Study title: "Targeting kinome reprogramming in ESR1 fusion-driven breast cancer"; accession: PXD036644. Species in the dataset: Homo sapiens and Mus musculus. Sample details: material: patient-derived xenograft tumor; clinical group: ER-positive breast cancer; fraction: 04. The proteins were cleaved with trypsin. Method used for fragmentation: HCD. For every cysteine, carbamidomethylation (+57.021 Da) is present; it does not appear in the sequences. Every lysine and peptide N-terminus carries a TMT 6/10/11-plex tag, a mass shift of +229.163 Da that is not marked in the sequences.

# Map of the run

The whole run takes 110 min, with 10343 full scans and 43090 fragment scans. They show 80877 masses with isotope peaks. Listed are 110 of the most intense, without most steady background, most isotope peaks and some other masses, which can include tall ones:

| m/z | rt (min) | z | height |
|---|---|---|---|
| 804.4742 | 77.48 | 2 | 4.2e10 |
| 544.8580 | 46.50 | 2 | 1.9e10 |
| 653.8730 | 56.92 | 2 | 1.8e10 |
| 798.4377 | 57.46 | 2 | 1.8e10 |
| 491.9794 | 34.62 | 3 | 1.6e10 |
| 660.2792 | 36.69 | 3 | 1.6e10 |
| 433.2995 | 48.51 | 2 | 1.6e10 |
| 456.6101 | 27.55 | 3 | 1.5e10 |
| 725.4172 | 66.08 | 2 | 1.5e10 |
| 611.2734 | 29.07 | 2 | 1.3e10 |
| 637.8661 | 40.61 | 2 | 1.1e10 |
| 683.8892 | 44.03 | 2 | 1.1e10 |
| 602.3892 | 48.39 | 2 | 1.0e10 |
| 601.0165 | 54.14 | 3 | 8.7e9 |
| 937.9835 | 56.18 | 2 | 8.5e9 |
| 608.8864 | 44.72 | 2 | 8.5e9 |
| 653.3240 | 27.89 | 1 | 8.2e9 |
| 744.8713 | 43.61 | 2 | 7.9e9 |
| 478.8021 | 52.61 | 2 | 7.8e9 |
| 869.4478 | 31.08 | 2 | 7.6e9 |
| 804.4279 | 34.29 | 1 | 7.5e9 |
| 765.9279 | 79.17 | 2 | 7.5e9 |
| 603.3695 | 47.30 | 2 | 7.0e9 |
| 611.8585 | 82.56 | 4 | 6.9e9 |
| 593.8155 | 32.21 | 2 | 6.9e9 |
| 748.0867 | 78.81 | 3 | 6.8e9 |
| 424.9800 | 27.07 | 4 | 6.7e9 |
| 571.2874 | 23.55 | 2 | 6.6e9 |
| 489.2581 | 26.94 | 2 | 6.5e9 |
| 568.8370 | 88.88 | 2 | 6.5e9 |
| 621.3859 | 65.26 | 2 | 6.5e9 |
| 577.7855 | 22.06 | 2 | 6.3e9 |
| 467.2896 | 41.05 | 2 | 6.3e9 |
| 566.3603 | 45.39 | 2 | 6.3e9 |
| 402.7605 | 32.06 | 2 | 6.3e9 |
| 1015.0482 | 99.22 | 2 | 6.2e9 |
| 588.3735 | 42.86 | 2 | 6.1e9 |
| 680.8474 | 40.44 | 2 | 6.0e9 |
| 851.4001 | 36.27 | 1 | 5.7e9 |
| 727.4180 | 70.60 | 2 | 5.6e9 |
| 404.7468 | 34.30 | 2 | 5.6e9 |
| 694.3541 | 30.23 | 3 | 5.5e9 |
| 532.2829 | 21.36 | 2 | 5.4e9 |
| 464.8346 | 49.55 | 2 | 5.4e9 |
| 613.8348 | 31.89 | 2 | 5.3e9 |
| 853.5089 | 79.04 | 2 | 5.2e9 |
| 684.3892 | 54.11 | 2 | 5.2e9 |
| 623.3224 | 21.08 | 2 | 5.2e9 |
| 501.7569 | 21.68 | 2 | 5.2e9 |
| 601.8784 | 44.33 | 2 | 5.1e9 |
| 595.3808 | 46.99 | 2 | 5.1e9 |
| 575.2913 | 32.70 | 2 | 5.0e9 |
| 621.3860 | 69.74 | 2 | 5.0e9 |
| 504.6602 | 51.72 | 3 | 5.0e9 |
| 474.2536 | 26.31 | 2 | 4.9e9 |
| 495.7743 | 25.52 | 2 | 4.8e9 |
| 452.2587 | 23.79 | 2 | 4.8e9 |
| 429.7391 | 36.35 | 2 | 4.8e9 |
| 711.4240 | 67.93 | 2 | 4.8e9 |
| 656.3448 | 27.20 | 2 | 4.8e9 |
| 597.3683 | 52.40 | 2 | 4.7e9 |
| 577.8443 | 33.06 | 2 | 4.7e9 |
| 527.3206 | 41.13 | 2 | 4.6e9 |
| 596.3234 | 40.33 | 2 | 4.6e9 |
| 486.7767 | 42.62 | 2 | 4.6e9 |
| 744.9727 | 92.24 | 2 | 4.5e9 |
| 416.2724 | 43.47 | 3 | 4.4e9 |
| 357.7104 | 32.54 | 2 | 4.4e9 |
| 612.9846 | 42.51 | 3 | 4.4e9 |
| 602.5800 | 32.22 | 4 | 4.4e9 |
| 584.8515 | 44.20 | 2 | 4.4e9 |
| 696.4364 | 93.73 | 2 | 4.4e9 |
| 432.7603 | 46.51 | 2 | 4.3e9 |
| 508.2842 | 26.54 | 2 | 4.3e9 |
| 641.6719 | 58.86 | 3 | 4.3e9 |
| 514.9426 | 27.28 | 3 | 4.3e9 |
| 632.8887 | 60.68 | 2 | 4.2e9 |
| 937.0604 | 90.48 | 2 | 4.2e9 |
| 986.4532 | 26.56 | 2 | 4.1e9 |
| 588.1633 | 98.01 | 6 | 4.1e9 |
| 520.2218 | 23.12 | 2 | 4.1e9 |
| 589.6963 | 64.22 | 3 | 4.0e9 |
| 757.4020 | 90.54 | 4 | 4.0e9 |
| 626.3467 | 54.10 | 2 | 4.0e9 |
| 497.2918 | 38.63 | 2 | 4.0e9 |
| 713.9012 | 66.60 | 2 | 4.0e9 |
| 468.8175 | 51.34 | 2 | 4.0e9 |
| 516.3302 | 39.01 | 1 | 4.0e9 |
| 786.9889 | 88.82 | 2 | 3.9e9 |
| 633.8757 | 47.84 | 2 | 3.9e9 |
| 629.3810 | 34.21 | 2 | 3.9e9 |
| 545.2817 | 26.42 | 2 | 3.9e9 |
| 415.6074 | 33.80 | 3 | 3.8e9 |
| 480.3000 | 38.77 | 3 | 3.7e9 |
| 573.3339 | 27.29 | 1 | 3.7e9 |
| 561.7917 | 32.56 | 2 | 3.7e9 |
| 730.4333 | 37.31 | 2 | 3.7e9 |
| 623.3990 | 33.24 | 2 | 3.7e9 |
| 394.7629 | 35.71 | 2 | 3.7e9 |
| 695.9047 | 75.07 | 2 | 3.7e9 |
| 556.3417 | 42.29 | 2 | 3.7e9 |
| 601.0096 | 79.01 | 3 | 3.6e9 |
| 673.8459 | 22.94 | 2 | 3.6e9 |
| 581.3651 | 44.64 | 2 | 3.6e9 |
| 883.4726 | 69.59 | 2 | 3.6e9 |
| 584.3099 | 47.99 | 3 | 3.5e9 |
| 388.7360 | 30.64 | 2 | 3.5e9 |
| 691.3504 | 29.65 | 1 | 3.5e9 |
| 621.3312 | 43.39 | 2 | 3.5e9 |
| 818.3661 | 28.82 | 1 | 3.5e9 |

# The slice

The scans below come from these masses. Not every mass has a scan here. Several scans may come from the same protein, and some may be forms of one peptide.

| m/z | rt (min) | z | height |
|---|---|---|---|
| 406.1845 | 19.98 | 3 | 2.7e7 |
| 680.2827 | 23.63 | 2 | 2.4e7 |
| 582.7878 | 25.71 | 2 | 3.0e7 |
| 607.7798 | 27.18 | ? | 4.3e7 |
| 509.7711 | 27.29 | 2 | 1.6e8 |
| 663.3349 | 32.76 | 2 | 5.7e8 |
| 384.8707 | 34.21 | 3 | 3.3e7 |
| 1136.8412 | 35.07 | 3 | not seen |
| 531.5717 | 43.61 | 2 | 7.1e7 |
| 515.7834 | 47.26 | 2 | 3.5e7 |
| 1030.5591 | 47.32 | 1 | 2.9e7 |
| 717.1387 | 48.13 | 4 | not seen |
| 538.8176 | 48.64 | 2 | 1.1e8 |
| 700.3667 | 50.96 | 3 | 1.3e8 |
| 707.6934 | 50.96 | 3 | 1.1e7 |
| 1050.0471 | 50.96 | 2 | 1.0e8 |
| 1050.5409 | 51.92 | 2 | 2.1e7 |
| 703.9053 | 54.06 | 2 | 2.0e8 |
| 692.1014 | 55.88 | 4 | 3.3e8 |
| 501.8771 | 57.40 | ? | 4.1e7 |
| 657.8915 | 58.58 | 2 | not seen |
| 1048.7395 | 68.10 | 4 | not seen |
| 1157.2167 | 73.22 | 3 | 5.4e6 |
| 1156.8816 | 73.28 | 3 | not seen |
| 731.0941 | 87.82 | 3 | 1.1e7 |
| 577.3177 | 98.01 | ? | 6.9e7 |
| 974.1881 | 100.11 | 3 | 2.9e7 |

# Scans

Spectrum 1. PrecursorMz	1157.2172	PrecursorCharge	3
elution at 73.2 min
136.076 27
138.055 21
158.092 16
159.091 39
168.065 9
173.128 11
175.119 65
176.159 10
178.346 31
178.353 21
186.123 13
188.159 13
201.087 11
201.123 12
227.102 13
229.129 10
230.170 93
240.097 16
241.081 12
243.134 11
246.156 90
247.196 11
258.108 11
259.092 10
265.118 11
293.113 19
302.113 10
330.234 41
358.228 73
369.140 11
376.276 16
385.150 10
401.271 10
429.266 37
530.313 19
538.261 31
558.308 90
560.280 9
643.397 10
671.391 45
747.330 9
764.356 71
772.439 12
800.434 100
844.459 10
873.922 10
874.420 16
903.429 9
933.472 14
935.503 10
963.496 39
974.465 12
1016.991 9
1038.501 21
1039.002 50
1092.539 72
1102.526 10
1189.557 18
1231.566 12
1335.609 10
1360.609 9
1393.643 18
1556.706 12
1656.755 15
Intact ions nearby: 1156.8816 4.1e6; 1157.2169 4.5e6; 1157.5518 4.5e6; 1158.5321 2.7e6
Marked peaks: Y immonium 136.08, y1-NH3 158.09, W immonium 159.09, int TV-CO 173.13, y1 175.12, int AE 201.09, int TV 201.12, int PE 227.10, y2-NH3 229.13, tag ion 230.17, int QE-H2O 240.10, int EE-H2O 241.08, int EL 243.13, y2 246.16, int QE 258.11, int EE 259.09, int EY-CO 265.12, int EY 293.11, int WD 302.11, a1 330.23, b1 358.23, a2 401.27, b2 429.27, a3 530.31, y4 538.26, b3 558.31, y9(2+) 560.28, a4 643.40, b4 671.39, y6-NH3 747.33, y6 764.36, a5 772.44, b5 800.43, y14(2+) 873.92, y14(2+) M+1 874.42, y7-NH3 903.43, a6 935.50, b6 963.50, y8-NH3 974.47, y17(2+) 1038.50, y17(2+) M+1 1039.00, b7 1092.54, y9-NH3 1102.53, y10-NH3 1231.57, y11-NH3 1360.61, b9 1393.64
Candidate peptides:
1. QAELEYEWDTVELQQEEQARPEYEAR selected as M+1 (0.85)

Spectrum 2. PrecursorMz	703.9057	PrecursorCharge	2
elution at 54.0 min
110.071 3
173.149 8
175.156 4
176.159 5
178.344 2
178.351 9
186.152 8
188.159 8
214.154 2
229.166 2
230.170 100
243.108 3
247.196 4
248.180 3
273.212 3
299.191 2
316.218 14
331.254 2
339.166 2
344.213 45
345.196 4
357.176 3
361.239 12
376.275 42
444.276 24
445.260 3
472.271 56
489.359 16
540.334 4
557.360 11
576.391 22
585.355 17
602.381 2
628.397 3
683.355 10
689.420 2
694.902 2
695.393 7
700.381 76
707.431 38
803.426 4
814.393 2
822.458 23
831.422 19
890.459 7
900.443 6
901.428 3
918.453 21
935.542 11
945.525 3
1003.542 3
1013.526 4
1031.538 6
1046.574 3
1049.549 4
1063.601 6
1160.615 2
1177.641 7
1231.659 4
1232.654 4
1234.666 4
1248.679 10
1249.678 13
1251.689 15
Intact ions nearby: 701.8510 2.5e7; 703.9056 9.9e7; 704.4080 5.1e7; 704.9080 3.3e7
Marked peaks: tag ion 230.17, a1 316.22, b1 344.21, int QID 357.18, y1 376.28, a2 444.28, b2 472.27, y2 489.36, a3 557.36, y3 576.39, b3 585.36, b4-NH3 683.36, y4-H2O 689.42, p-H2O(2+) 694.90, p-NH3(2+) 695.39, b4 700.38, y4 707.43, a5 803.43, b5-NH3 814.39, y5 822.46, b5 831.42, a6 890.46, b6-H2O 900.44, b6-NH3 901.43, b6 918.45, y6 935.54, a7 1003.54, b7-H2O 1013.53, b7 1031.54, y7-NH3 1046.57, y7 1063.60
Candidate peptides:
1. NQIDMSLK (0.99)

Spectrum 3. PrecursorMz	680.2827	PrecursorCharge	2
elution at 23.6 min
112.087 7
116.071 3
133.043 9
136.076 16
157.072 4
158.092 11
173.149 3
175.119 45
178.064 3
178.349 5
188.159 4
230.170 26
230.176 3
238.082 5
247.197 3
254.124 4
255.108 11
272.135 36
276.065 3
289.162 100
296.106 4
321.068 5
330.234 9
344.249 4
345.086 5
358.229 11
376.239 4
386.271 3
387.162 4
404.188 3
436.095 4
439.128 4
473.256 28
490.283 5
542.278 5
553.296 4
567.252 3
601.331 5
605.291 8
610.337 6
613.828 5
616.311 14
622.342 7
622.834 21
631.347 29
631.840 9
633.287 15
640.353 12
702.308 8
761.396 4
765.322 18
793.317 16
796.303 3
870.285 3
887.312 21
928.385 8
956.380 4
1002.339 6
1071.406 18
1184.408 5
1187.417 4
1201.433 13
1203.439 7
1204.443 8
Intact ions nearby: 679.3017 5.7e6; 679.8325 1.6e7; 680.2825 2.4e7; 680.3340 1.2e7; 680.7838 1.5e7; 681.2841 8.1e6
Marked peaks: R-NH3 immonium 112.09, C(cam) immonium 133.04, Y immonium 136.08, y1-NH3 158.09, y1 175.12, tag ion 230.17, y2-NH3 272.14, int DC 276.07, y2 289.16, int CC 321.07, a1 330.23, b1 358.23, y3-NH3 387.16, y3 404.19, int DCC 436.10, int CYD 439.13, b2 473.26, y4 567.25, a3 605.29, b3 633.29, a4 765.32, b4 793.32, y6-NH3 870.29, y6 887.31, a5 928.39, b5 956.38, y7 1002.34, b6 1071.41
Candidate peptides:
1. QDCCYDNR (0.99)

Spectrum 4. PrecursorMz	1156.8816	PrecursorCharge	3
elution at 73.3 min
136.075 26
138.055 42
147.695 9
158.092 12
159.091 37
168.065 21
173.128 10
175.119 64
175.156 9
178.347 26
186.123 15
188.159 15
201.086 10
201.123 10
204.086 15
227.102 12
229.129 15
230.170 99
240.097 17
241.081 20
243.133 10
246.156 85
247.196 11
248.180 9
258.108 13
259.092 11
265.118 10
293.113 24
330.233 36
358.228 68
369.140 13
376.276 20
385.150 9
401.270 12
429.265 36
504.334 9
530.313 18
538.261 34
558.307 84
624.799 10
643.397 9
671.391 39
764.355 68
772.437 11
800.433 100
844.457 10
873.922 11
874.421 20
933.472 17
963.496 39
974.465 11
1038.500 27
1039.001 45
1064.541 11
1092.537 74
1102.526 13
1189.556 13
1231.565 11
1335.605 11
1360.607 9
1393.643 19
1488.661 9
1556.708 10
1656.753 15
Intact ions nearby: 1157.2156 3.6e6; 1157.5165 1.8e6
Marked peaks: Y immonium 136.08, y1-NH3 158.09, W immonium 159.09, int TV-CO 173.13, y1 175.12, int AE 201.09, int TV 201.12, int PE 227.10, y2-NH3 229.13, tag ion 230.17, int QE-H2O 240.10, int EE-H2O 241.08, int EL 243.13, y2 246.16, int QE 258.11, int EE 259.09, int EY-CO 265.12, int EY 293.11, a1 330.23, b1 358.23, a2 401.27, b2 429.27, a3 530.31, y4 538.26, b3 558.31, y10(2+) 624.80, a4 643.40, b4 671.39, y6 764.36, a5 772.44, b5 800.43, y14(2+) 873.92, y14(2+) M+1 874.42, b6 963.50, y8-NH3 974.47, y17(2+) 1038.50, y17(2+) M+1 1039.00, a7 1064.54, b7 1092.54, y9-NH3 1102.53, y10-NH3 1231.57, y11-NH3 1360.61, b9 1393.64, y12-NH3 1488.66
Candidate peptides:
1. QAELEYEWDTVELQQEEQARPEYEAR (0.99)

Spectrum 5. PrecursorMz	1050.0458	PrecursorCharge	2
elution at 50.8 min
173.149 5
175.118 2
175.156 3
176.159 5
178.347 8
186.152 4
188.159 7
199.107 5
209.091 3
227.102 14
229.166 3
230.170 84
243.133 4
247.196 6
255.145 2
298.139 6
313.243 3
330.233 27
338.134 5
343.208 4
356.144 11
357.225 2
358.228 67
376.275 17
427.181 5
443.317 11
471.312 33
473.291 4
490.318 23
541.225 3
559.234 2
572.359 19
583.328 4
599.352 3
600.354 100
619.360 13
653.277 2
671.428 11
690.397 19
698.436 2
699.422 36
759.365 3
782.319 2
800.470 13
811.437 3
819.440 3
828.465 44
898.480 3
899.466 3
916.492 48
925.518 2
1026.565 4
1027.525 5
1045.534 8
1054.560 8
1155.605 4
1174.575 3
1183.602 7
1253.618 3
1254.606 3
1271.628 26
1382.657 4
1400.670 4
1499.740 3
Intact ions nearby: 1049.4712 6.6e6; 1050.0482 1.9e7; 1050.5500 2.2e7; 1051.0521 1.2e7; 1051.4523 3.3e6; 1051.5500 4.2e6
Marked peaks: int EP-CO 199.11, int EP-H2O 209.09, int EP 227.10, tag ion 230.17, int LE 243.13, int PEA 298.14, a1 330.23, int EPE-H2O 338.13, int EPE 356.14, b1 358.23, y1 376.28, int EPEA 427.18, a2 443.32, b2 471.31, y2-NH3 473.29, y2 490.32, int PEAEN 541.23, a3 572.36, b3-NH3 583.33, b3 600.35, y3 619.36, int PEEPEA 653.28, a4 671.43, y4 690.40, b4 699.42, a5 800.47, b5-NH3 811.44, y5 819.44, b5 828.47, y6-H2O 898.48, y6-NH3 899.47, y6 916.49, b6 925.52, a7 1026.57, y7-H2O 1027.53, y7 1045.53, b7 1054.56, a8 1155.61, y8 1174.58, b8 1183.60, y9-H2O 1253.62, y9-NH3 1254.61, y9 1271.63, y10-H2O 1382.66, y10 1400.67, y11 1499.74
Candidate peptides:
1. QLEVEPEEPEAENK (0.99)

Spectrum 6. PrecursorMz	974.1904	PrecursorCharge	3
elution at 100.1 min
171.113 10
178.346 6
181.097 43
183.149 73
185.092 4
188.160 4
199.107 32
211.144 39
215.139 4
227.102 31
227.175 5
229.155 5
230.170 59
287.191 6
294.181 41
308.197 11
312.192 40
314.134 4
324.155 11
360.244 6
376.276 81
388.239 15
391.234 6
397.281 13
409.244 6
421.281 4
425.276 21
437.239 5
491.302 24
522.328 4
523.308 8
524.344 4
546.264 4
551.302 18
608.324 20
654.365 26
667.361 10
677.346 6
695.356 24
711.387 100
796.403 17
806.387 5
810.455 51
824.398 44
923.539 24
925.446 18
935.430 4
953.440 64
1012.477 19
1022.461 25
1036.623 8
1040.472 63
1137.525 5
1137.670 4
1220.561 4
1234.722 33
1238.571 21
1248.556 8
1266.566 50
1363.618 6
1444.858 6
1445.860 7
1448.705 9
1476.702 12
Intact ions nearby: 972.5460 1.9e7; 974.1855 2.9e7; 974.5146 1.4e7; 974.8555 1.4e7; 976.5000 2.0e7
Marked peaks: int PT-CO 171.11, int PT-H2O 181.10, int PL-CO 183.15, int SP 185.09, int PT 199.11, int PL 211.14, int TL 215.14, int PE 227.10, int LL 227.18, tag ion 230.17, b1 287.19, int IPT-H2O 294.18, int PLP 308.20, int IPT 312.19, int ESP 314.13, int PEP 324.16, a2 360.24, y1 376.28, b2 388.24, int PIPT 409.24, int PLPI 421.28, int IPTL 425.28, int PEPL 437.24, y2 491.30, int PIPTL 522.33, a3 523.31, int PTLLV 524.34, b3 551.30, b4 608.32, y3 654.37, a5 667.36, b5-H2O 677.35, b5 695.36, y4 711.39, a6 796.40, b6-H2O 806.39, y5 810.46, b6 824.40, y6 923.54, a7 925.45, b7-H2O 935.43, b7 953.44, a8 1012.48, b8-H2O 1022.46, y7 1036.62, b8 1040.47, b9 1137.53, y8 1137.67, y9 1234.72, a10 1238.57, b10-H2O 1248.56, b10 1266.57, b11 1363.62, y11 1444.86, y11 M+1 1445.86, a12 1448.71, b12 1476.70
Candidate peptides:
1. GTYGSEESPEPLPIPTLLVGYDK (0.99)

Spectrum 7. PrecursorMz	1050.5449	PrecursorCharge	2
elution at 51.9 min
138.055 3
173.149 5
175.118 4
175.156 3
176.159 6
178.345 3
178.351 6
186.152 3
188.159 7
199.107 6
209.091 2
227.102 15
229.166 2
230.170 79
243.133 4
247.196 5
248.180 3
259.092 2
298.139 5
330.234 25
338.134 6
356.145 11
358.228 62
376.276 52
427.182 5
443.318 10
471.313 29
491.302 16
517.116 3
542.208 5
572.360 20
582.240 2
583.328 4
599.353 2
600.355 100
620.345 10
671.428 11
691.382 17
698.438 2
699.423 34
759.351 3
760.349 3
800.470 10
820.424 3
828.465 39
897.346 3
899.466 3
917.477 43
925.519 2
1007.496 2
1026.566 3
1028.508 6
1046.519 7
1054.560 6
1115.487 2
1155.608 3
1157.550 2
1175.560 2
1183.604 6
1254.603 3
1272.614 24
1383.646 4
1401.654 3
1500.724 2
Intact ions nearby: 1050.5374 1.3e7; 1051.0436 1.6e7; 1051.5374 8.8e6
Against scan 5, the neutral mass is about 1.00 Da heavier. Shared peaks include that scan's b2, b3, b4, b5, b6, b7, b8 and y1. Shifted by that mass: that scan's y3 to 620.35, y4 to 691.38, y5 to 820.42, y6 to 917.48, y7 to 1046.52.
Marked peaks: int EP-CO 199.11, int EP-H2O 209.09, int EP 227.10, tag ion 230.17, int LE 243.13, int EE 259.09, int PEA 298.14, a1 330.23, int EPE-H2O 338.13, int EPE 356.15, b1 358.23, y1 376.28, int EPEA 427.18, a2 443.32, b2 471.31, y2 491.30, int PEAEN(+0.98) 542.21, a3 572.36, int PEEPE 582.24, b3-NH3 583.33, b3 600.36, y3 620.35, a4 671.43, y4 691.38, b4 699.42, a5 800.47, y5 820.42, b5 828.47, y6-H2O 899.47, y6 917.48, b6 925.52, a7 1026.57, y7-H2O 1028.51, y7 1046.52, b7 1054.56, a8 1155.61, y8-H2O 1157.55, y8 1175.56, b8 1183.60, y9-H2O 1254.60, y9 1272.61, y10-H2O 1383.65, y10 1401.65, y11 1500.72
Candidate peptides:
1. QLEVEPEEPEAEN(+0.98)K (0.90)

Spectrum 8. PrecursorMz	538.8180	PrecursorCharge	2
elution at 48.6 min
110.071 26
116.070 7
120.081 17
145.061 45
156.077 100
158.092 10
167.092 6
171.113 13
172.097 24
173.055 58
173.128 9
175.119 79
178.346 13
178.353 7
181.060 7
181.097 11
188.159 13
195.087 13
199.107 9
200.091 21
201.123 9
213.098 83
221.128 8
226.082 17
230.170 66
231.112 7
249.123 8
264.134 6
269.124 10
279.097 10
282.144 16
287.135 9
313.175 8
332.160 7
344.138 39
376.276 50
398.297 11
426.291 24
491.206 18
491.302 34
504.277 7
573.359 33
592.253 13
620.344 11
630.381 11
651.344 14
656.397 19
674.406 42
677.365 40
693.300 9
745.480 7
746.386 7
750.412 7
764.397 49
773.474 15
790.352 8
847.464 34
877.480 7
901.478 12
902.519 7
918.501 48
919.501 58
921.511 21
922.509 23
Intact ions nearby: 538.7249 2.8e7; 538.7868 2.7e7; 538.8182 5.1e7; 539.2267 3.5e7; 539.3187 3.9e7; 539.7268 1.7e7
Marked peaks: F immonium 120.08, y1-NH3 158.09, y1 175.12, tag ion 230.17, y2-NH3 287.14, a2 398.30, b2 426.29, y4 504.28, b3 573.36, y5 651.34, b4-H2O 656.40, b4 674.41, a5 745.48, y6 750.41, b5 773.47, b6 902.52
Candidate peptides:
1. PVFTVER (0.99)

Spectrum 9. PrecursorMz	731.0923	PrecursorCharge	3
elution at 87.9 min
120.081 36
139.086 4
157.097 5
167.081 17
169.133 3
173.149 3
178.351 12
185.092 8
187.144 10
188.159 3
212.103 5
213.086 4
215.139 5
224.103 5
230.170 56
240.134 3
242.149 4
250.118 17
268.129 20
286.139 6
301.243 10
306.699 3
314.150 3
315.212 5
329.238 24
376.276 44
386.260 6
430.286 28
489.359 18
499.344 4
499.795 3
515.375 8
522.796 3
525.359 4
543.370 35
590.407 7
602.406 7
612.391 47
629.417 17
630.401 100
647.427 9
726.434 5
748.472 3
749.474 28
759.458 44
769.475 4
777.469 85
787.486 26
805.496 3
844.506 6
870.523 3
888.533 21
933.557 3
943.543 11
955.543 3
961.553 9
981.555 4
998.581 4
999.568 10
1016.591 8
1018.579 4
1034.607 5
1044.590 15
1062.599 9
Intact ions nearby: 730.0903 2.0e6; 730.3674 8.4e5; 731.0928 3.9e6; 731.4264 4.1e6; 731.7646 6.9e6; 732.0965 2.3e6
Marked peaks: none made
Candidate peptides: unidentified

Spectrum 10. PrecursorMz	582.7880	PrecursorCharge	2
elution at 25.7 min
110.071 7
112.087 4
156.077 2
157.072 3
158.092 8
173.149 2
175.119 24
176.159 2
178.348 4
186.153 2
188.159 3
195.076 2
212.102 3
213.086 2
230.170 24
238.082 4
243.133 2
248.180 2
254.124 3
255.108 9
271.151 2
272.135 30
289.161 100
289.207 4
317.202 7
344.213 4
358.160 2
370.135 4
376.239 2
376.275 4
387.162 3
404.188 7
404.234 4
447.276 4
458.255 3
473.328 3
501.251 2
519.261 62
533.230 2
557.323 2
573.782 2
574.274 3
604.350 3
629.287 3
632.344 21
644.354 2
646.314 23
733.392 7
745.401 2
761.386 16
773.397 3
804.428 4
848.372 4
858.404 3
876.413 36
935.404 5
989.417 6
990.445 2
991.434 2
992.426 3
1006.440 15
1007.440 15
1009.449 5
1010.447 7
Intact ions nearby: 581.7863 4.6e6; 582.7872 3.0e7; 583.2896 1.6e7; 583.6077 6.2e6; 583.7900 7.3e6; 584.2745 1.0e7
Marked peaks: R-NH3 immonium 112.09, y1-NH3 158.09, y1 175.12, tag ion 230.17, int LE 243.13, y2-H2O 271.15, y2-NH3 272.14, y2 289.16, a1 289.21, b1 317.20, int DLE 358.16, a2 376.24, y3-NH3 387.16, y3 404.19, b2 404.23, b3-H2O 501.25, b3 519.26, y4 533.23, p-H2O(2+) 573.78, p-NH3(2+) 574.27, a4 604.35, y5-NH3 629.29, b4 632.34, y5 646.31, a5 733.39, b5 761.39, y7 848.37, b6-H2O 858.40, b6 876.41
Candidate peptides:
1. SSDLEDNR (0.99)

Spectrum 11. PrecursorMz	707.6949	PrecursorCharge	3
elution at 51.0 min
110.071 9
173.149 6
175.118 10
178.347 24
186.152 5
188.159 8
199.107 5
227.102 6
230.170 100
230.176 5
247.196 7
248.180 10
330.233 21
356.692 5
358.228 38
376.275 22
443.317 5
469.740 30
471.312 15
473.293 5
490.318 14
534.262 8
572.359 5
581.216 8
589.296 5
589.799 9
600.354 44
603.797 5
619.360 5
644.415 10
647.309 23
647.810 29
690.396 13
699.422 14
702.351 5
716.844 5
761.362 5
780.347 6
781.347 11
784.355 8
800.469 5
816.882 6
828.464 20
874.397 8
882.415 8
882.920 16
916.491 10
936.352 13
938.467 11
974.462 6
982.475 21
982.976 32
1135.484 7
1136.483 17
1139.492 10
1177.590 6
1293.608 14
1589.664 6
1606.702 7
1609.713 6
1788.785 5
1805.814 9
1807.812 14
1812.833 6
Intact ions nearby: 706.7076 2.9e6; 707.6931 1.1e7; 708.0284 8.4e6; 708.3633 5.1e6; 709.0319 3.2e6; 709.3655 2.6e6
Compared with scan 5, this peptide measures about 21.99 Da heavier. Shared peaks include scan 5's b3, b4, b5, y1, y2, y3, y4 and y6. Shifted by that mass: scan 5's y9 to 1293.61.
Marked peaks: tag ion 230.17, a1 330.23, b1 358.23, y1 376.28, a2 443.32, b2 471.31, y2-NH3 473.29, y2 490.32, y7(2+) 534.26, a3 572.36, b3 600.35, y3 619.36, y9(2+) 647.31, y9(2+) M+1 647.81, y4 690.40, b4 699.42, y11(2+) 761.36, a5 800.47, y12-H2O(2+) 816.88, b5 828.46, y6 916.49, y9 1293.61
Candidate peptides:
1. QLEVEPEEPEAENK plus a sodium ion in place of a proton (+21.982 Da), site not determined (0.90)

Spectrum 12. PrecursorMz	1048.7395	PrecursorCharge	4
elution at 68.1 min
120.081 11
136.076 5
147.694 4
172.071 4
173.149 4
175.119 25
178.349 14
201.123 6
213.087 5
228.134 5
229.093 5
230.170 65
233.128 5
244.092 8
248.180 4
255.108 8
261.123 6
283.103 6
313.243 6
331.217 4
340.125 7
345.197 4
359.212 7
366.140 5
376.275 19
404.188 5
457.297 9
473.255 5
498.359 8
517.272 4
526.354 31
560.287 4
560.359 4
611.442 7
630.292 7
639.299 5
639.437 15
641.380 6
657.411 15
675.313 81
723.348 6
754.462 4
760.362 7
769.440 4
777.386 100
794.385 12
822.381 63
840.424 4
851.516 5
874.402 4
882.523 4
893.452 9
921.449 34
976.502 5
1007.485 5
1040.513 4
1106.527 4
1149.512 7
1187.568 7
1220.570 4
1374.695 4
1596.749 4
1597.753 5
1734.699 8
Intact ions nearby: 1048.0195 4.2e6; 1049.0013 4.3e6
Marked peaks: F immonium 120.08, Y immonium 136.08, int GN 172.07, y1 175.12, int DP 213.09, int VQ 228.13, int GNG 229.09, tag ion 230.17, int PY-CO 233.13, int QD 244.09, int PY 261.12, a1 331.22, b1 359.21, y3 404.19, b2 473.26, y4 517.27, int PAK 526.35, b3 560.29, int PAKI 639.44, int DPAK 641.38, b4 675.31, y6-NH3 760.36, y6 777.39, a5 794.39, b5 822.38, int PAKIPD 851.52, y7-H2O 874.40, a6 893.45, b6 921.45, b8 1106.53, y9 1149.51, b9 1220.57, y14 1734.70
Candidate peptides:
1. ENSDFVQGNGADLQDPAKIPDEEDQEDPYLNDR (0.90)

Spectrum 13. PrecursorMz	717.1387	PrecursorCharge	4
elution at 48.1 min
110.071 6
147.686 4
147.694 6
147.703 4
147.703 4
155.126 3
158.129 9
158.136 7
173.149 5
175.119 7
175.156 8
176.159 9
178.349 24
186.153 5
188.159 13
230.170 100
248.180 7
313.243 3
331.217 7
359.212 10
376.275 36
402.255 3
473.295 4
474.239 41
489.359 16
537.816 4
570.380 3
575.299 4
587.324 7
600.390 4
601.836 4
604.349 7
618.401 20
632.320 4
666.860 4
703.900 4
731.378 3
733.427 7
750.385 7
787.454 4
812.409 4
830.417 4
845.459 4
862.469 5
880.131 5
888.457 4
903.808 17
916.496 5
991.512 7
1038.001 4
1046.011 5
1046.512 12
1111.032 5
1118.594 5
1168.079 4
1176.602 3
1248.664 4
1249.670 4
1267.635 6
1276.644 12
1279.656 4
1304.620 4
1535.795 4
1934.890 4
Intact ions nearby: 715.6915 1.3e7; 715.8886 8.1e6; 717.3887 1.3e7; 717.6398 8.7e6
Marked peaks: tag ion 230.17, a1 331.22, b1 359.21, y1 376.28, b2 474.24, y2 489.36, b3 587.32, y3-H2O 600.39, b6(2+) 601.84, y3 618.40, int KEED 731.38, y4 733.43, b9-H2O(2+) 750.39, y5 862.47, y11-NH3(2+) 888.46, y6 991.51
Candidate peptides:
1. EDLKEEEEGKEEDEIK (0.99)

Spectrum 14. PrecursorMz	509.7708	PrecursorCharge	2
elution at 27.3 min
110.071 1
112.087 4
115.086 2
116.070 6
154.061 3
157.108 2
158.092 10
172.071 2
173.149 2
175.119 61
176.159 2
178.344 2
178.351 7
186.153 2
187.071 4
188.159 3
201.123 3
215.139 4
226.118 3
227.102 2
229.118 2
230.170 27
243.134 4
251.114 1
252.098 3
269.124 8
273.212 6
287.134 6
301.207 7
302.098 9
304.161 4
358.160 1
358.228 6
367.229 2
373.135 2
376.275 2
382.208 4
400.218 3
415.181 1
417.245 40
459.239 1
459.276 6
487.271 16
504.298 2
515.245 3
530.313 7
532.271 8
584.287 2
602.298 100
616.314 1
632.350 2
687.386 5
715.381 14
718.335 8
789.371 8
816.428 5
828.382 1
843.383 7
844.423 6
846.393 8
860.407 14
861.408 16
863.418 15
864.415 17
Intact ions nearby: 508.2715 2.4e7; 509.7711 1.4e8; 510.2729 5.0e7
Marked peaks: R-NH3 immonium 112.09, y1-H2O 157.11, y1-NH3 158.09, y1 175.12, int GE 187.07, int DL-CO 201.12, int LE-CO 215.14, int DL 229.12, tag ion 230.17, int LE 243.13, a1 273.21, y2-NH3 287.13, b1 301.21, int GED 302.10, y2 304.16, int EDL 358.16, b2 358.23, y3-NH3 400.22, int GEDL 415.18, y3 417.25, a3 459.28, b3 487.27, y4-NH3 515.25, y4 532.27, b4-H2O 584.29, b4 602.30, a5 687.39, b5 715.38, y6 718.34, a6 816.43, b6 844.42
Candidate peptides:
1. AGEDLER (0.99)

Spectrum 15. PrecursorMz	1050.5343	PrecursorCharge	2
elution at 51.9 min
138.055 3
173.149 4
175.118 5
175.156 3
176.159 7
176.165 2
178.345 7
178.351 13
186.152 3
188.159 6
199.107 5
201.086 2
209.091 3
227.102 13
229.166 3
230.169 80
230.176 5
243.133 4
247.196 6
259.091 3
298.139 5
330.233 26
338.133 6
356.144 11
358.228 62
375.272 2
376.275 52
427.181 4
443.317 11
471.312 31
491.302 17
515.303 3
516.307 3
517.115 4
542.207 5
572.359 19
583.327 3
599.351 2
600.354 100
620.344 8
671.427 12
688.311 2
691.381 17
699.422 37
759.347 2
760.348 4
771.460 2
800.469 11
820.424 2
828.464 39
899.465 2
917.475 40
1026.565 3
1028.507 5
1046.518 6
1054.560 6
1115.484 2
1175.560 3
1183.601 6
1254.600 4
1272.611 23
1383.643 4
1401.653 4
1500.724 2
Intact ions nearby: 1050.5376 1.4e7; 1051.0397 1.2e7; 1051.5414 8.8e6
Same precursor as scan 7 and at about the same time. Recurring here: that scan's y4, y5, y6, y7, y8, y9, y10 and y11.
Marked peaks: int EP-CO 199.11, int EA 201.09, int EP-H2O 209.09, int EP 227.10, tag ion 230.17, int LE 243.13, int EE 259.09, int PEA 298.14, a1 330.23, int EPE-H2O 338.13, int EPE 356.14, b1 358.23, y1 376.28, int EPEA 427.18, a2 443.32, b2 471.31, y2 491.30, int PEAEN(+0.98) 542.21, a3 572.36, b3-NH3 583.33, b3 600.35, y3 620.34, a4 671.43, y4 691.38, b4 699.42, a5 800.47, y5 820.42, b5 828.46, y6-H2O 899.47, y6 917.48, a7 1026.57, y7-H2O 1028.51, y7 1046.52, b7 1054.56, y8 1175.56, b8 1183.60, y9-H2O 1254.60, y9 1272.61, y10-H2O 1383.64, y10 1401.65, y11 1500.72
Candidate peptides:
1. QLEVEPEEPEAEN(+0.98)K (0.99)

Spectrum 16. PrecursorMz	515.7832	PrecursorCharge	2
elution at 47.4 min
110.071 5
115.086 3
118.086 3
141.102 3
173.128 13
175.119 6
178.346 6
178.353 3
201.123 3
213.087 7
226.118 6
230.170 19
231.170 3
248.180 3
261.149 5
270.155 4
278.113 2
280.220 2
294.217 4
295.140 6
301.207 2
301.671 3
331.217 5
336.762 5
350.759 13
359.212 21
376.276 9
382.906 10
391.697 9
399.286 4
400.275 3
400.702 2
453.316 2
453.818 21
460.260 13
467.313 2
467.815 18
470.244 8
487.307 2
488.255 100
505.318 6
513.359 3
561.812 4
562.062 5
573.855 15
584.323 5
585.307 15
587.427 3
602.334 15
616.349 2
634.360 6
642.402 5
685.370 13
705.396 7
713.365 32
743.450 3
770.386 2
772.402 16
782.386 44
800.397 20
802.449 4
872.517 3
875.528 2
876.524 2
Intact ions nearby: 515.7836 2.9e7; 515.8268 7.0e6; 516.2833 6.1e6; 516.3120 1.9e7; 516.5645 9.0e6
Marked peaks: y1 118.09, int SI-CO 173.13, int SI 201.12, int PQ 226.12, tag ion 230.17, y2 231.17, a1 331.22, b1 359.21, a2 460.26, b2-H2O 470.24, b2 488.26, b3 585.31, a4 685.37, b4 713.37, a5 772.40, b5-H2O 782.39, b5 800.40
Candidate peptides:
1. EEPQSIV (0.95)

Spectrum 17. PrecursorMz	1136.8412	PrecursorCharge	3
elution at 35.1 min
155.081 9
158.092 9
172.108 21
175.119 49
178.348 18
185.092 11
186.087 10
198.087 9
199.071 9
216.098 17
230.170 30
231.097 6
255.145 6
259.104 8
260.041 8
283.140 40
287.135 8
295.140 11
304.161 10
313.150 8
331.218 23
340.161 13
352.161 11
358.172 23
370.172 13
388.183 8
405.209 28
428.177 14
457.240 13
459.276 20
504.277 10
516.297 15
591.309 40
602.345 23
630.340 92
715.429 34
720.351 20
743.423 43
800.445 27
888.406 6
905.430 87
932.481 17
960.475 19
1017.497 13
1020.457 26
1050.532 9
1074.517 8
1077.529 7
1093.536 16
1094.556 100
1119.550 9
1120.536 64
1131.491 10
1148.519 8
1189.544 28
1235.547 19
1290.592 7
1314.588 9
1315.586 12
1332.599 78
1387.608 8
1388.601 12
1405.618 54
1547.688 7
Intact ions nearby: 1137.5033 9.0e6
Marked peaks: int PG 155.08, y1-NH3 158.09, y1 175.12, int PS 185.09, int QG 186.09, int QS-H2O 198.09, int QS 216.10, tag ion 230.17, int TE 231.10, int PGQ 283.14, y2-NH3 287.14, int SQP-H2O 295.14, y2 304.16, int SQP 313.15, b1 331.22, int PGQS 370.17, y3-NH3 388.18, y3 405.21, int PSQD 428.18, b2 459.28, y4 504.28, b3 516.30, y5 591.31, a4 602.35, b4 630.34, a5 715.43, y6 720.35, b5 743.42, b6 800.45, y8-NH3 888.41, y8 905.43, a7 932.48, b7 960.48, b8 1017.50, y9 1020.46, b9 1074.52, y10-NH3 1131.49, y10 1148.52, b10 1189.54, y11 1235.55, b11 1290.59, y12-H2O 1314.59, y12-H2O M+1 1315.59, y12 1332.60, b12-H2O 1387.61, b12-NH3 1388.60, b12 1405.62, y14 1547.69
Candidate peptides:
1. TQGNIGCGGDTDPGQSSSQPSQDGQESVTER (0.99)

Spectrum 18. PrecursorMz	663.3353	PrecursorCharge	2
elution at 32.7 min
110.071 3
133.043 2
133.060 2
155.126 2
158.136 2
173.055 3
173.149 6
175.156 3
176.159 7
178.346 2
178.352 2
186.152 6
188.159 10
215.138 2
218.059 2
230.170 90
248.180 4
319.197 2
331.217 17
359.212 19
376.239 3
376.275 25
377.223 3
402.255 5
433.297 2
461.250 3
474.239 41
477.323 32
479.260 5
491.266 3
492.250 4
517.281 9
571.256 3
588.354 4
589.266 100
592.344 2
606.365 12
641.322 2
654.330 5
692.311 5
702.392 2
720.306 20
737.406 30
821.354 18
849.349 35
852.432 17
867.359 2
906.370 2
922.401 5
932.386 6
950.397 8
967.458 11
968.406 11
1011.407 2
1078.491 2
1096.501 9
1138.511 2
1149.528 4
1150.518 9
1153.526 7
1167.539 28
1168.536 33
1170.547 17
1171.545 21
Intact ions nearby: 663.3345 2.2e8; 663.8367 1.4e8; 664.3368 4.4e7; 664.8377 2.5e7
Marked peaks: tag ion 230.17, a1 331.22, b1 359.21, y1 376.28, b2 474.24, y2 477.32, b3-H2O 571.26, y3-H2O 588.35, b3 589.27, y3 606.37, p-H2O(2+) 654.33, a4 692.31, b4 720.31, y4 737.41, a5 821.35, b5 849.35, y5 852.43, a6 922.40, b6-H2O 932.39, b6 950.40, y6 967.46
Candidate peptides:
1. EDDMETK (0.99)

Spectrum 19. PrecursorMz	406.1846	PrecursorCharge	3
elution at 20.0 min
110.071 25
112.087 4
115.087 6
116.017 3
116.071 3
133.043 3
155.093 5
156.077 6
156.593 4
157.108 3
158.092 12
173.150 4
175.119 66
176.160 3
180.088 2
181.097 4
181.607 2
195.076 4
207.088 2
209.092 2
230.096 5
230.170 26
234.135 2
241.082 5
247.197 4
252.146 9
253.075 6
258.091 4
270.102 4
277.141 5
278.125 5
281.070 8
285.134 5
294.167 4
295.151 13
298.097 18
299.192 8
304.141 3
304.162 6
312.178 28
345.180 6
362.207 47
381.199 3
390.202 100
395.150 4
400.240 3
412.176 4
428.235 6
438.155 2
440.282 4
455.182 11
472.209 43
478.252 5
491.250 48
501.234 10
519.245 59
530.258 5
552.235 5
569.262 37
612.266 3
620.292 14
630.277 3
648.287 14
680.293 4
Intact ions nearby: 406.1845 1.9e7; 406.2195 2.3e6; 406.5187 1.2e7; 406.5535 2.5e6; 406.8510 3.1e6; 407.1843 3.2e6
Marked peaks: H immonium 110.07, R-NH3 immonium 112.09, C(cam) immonium 133.04, y2(2+) 156.59, y1-H2O 157.11, y1-NH3 158.09, y1 175.12, int PC-CO 230.10, tag ion 230.17, int PC 258.09, int CH-CO 270.10, y4(2+) 285.13, y2-H2O 294.17, y2-NH3 295.15, int CH 298.10, y2 312.18, a1 362.21, b1 390.20, int PCH 395.15, y3-NH3 455.18, y3 472.21, a2 491.25, b2-H2O 501.23, b2 519.25, y4-NH3 552.24, y4 569.26, a3 620.29, b3-H2O 630.28, b3 648.29, y5-H2O 680.29
Candidate peptides:
1. CEEPCHR (0.99)

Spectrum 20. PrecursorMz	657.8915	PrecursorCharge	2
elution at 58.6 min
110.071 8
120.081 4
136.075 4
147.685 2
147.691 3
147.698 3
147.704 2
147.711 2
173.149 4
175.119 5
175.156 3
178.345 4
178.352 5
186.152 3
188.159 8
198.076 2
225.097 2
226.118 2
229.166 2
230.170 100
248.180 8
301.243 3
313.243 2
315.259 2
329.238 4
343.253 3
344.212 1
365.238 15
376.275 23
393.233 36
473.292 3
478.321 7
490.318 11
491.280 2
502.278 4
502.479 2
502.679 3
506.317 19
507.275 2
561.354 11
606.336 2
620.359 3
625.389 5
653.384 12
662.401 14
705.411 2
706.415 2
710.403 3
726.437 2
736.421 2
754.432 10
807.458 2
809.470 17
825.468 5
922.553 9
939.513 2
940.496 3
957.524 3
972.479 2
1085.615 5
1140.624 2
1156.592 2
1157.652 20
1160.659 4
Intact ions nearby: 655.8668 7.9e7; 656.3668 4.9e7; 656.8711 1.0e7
Marked peaks: F immonium 120.08, Y immonium 136.08, tag ion 230.17, a1 365.24, y1 376.28, b1 393.23, y2-NH3 473.29, a2 478.32, y2 490.32, b2 506.32, y3 561.35, a3 625.39, b3 653.38, y4 662.40, a4 726.44, b4-H2O 736.42, b4 754.43, b5-H2O 807.46, y5 809.47, b5 825.47, y6 922.55, b6 939.51
Candidate peptides:
1. YIFTANK (0.99)

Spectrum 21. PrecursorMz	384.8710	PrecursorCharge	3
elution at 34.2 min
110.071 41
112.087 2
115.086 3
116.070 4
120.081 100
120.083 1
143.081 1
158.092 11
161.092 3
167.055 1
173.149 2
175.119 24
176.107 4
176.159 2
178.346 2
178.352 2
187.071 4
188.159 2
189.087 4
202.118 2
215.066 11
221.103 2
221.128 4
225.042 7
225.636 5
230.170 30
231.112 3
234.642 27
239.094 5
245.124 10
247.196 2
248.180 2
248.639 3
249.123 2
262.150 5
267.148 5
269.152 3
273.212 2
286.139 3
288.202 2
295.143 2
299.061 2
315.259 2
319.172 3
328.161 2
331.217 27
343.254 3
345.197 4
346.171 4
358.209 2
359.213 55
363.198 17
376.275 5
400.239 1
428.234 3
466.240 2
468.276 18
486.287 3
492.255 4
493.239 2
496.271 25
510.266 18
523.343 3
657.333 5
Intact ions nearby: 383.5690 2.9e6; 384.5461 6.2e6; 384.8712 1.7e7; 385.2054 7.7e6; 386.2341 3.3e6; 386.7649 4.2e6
Marked peaks: H immonium 110.07, R-NH3 immonium 112.09, F immonium 120.08, y1-NH3 158.09, int TS-CO 161.09, y1 175.12, int TS 189.09, int FT-CO 221.13, tag ion 230.17, int FT-H2O 231.11, y2-NH3 245.12, b2(2+) 248.64, int FT 249.12, y2 262.15, int FF-CO 267.15, int FF 295.14, a1 331.22, y3-NH3 346.17, b1 359.21, y3 363.20, a2 468.28, y4-H2O 492.26, y4-NH3 493.24, b2 496.27, y4 510.27, y5 657.33
Candidate peptides:
1. EHFFTSR (0.99)

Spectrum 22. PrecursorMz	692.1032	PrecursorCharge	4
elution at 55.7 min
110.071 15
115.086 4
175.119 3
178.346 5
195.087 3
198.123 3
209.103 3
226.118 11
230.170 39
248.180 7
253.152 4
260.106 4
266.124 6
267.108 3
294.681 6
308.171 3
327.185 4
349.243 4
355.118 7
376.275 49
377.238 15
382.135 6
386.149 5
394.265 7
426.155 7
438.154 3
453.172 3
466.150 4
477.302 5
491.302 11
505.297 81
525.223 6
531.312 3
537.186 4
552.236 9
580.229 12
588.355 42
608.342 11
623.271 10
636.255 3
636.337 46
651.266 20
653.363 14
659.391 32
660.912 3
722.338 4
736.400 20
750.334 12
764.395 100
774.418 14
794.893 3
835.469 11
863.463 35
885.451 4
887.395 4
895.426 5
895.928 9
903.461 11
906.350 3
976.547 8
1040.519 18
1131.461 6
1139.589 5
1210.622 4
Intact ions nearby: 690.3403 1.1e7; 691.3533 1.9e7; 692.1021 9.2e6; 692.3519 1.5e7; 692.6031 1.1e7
Marked peaks: H immonium 110.07, int GH 195.09, int PQ-CO 198.12, int HA 209.10, int PQ 226.12, tag ion 230.17, int QM 260.11, int GHA 266.12, int HE 267.11, y3(2+) 294.68, int HAV 308.17, a1 349.24, int CGH 355.12, y1 376.28, b1 377.24, int HED 382.14, int PQC 386.15, int CGHA 426.16, int HEDA 453.17, a2 477.30, y2 491.30, b2 505.30, int PQCGH 580.23, y3 588.36, a3 608.34, b3 636.34, int PQCGHA 651.27, y4 659.39, a4 736.40, b4 764.40, y5 774.42, a5 835.47, b5 863.46, y6-H2O 885.45, y14(2+) 895.43, y14(2+) M+1 895.93, y6 903.46, b6 976.55, y7 1040.52, y8 1139.59, y9 1210.62
Candidate peptides:
1. FQMQVLPQCGHAVHEDAPDK (0.99)

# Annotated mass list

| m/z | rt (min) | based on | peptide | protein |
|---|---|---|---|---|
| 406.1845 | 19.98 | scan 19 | CEEPCHR | NFX1 |
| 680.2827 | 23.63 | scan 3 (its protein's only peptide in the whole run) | QDCCYDNR | OASL (or a close relative) (rests on one peptide) |
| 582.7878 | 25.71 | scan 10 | SSDLEDNR | SIPA1L1 |
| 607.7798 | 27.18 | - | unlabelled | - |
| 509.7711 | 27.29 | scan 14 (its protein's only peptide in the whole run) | AGEDLER | C19orf25 (or a close relative) (rests on one peptide) |
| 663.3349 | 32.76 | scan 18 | EDDMETK | PPME1 |
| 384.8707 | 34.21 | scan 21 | EHFFTSR | SIPA1L1 |
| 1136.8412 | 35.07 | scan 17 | TQGNIGCGGDTDPGQSSSQPSQDGQESVTER | MED13L |
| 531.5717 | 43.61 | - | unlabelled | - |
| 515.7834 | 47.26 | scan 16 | EEPQSIV | HMGN5 (or a close relative) |
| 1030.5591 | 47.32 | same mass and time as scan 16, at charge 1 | EEPQSIV | HMGN5 (or a close relative) |
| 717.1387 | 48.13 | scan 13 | EDLKEEEEGKEEDEIK | HMGN5 |
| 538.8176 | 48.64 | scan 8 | PVFTVER | LONP1 |
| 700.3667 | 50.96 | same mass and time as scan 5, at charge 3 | QLEVEPEEPEAENK | LONP1 |
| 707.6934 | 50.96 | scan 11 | QLEVEPEEPEAENK and a sodium ion in place of a proton (+21.982 Da), position not fixed by the fragments | LONP1 |
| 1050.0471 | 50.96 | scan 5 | QLEVEPEEPEAENK | LONP1 |
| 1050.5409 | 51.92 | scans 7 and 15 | QLEVEPEEPEAEN(+0.98)K | LONP1 |
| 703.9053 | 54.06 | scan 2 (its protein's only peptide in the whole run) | NQIDMSLK | GLMN (rests on one peptide) |
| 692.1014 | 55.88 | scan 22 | FQMQVLPQCGHAVHEDAPDK | PPME1 |
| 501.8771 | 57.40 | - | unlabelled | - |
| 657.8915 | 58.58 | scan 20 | YIFTANK | MED13L |
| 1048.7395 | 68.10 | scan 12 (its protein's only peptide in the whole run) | ENSDFVQGNGADLQDPAKIPDEEDQEDPYLNDR | Fbln1 (rests on one peptide) |
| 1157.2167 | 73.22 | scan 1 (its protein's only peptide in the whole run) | QAELEYEWDTVELQQEEQARPEYEAR selected as M+1 | ANO6 (rests on one peptide) |
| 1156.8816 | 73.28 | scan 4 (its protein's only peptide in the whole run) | QAELEYEWDTVELQQEEQARPEYEAR | ANO6 (rests on one peptide) |
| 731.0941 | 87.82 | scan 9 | unlabelled | - |
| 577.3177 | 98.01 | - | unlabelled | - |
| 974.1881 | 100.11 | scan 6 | GTYGSEESPEPLPIPTLLVGYDK | MED13L |

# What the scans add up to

- Scans 5, 7, 8, 11 and 15: 2 peptides of Lon protease homolog, mitochondrial (LONP1, P36776, Homo sapiens). These scans cover residues 219-232 and 749-755 of its 959 residues.
- Scans 6, 17 and 20: 3 peptides of Mediator of RNA polymerase II transcription subunit 13-like (MED13L, Q71F56, Homo sapiens). These scans cover residues 725-731, 1369-1391 and 1626-1656 of its 2210 residues.
- Scans 10 and 21: 2 peptides of Signal-induced proliferation-associated 1-like protein 1 (SIPA1L1, O43166, Homo sapiens). These scans cover residues 310-317 and 1595-1601 of its 1804 residues.
- Scans 13 and 16: 2 peptides of High mobility group nucleosome-binding domain-containing protein 5 (HMGN5, P82970, Homo sapiens). These scans cover residues 254-269 and 276-282 of its 282 residues. 1 of the peptides could also come from a close relative.
- Scans 18 and 22: 2 peptides of Protein phosphatase methylesterase 1 (PPME1, Q9Y570, Homo sapiens). These scans cover residues 274-280 and 339-358 of its 386 residues.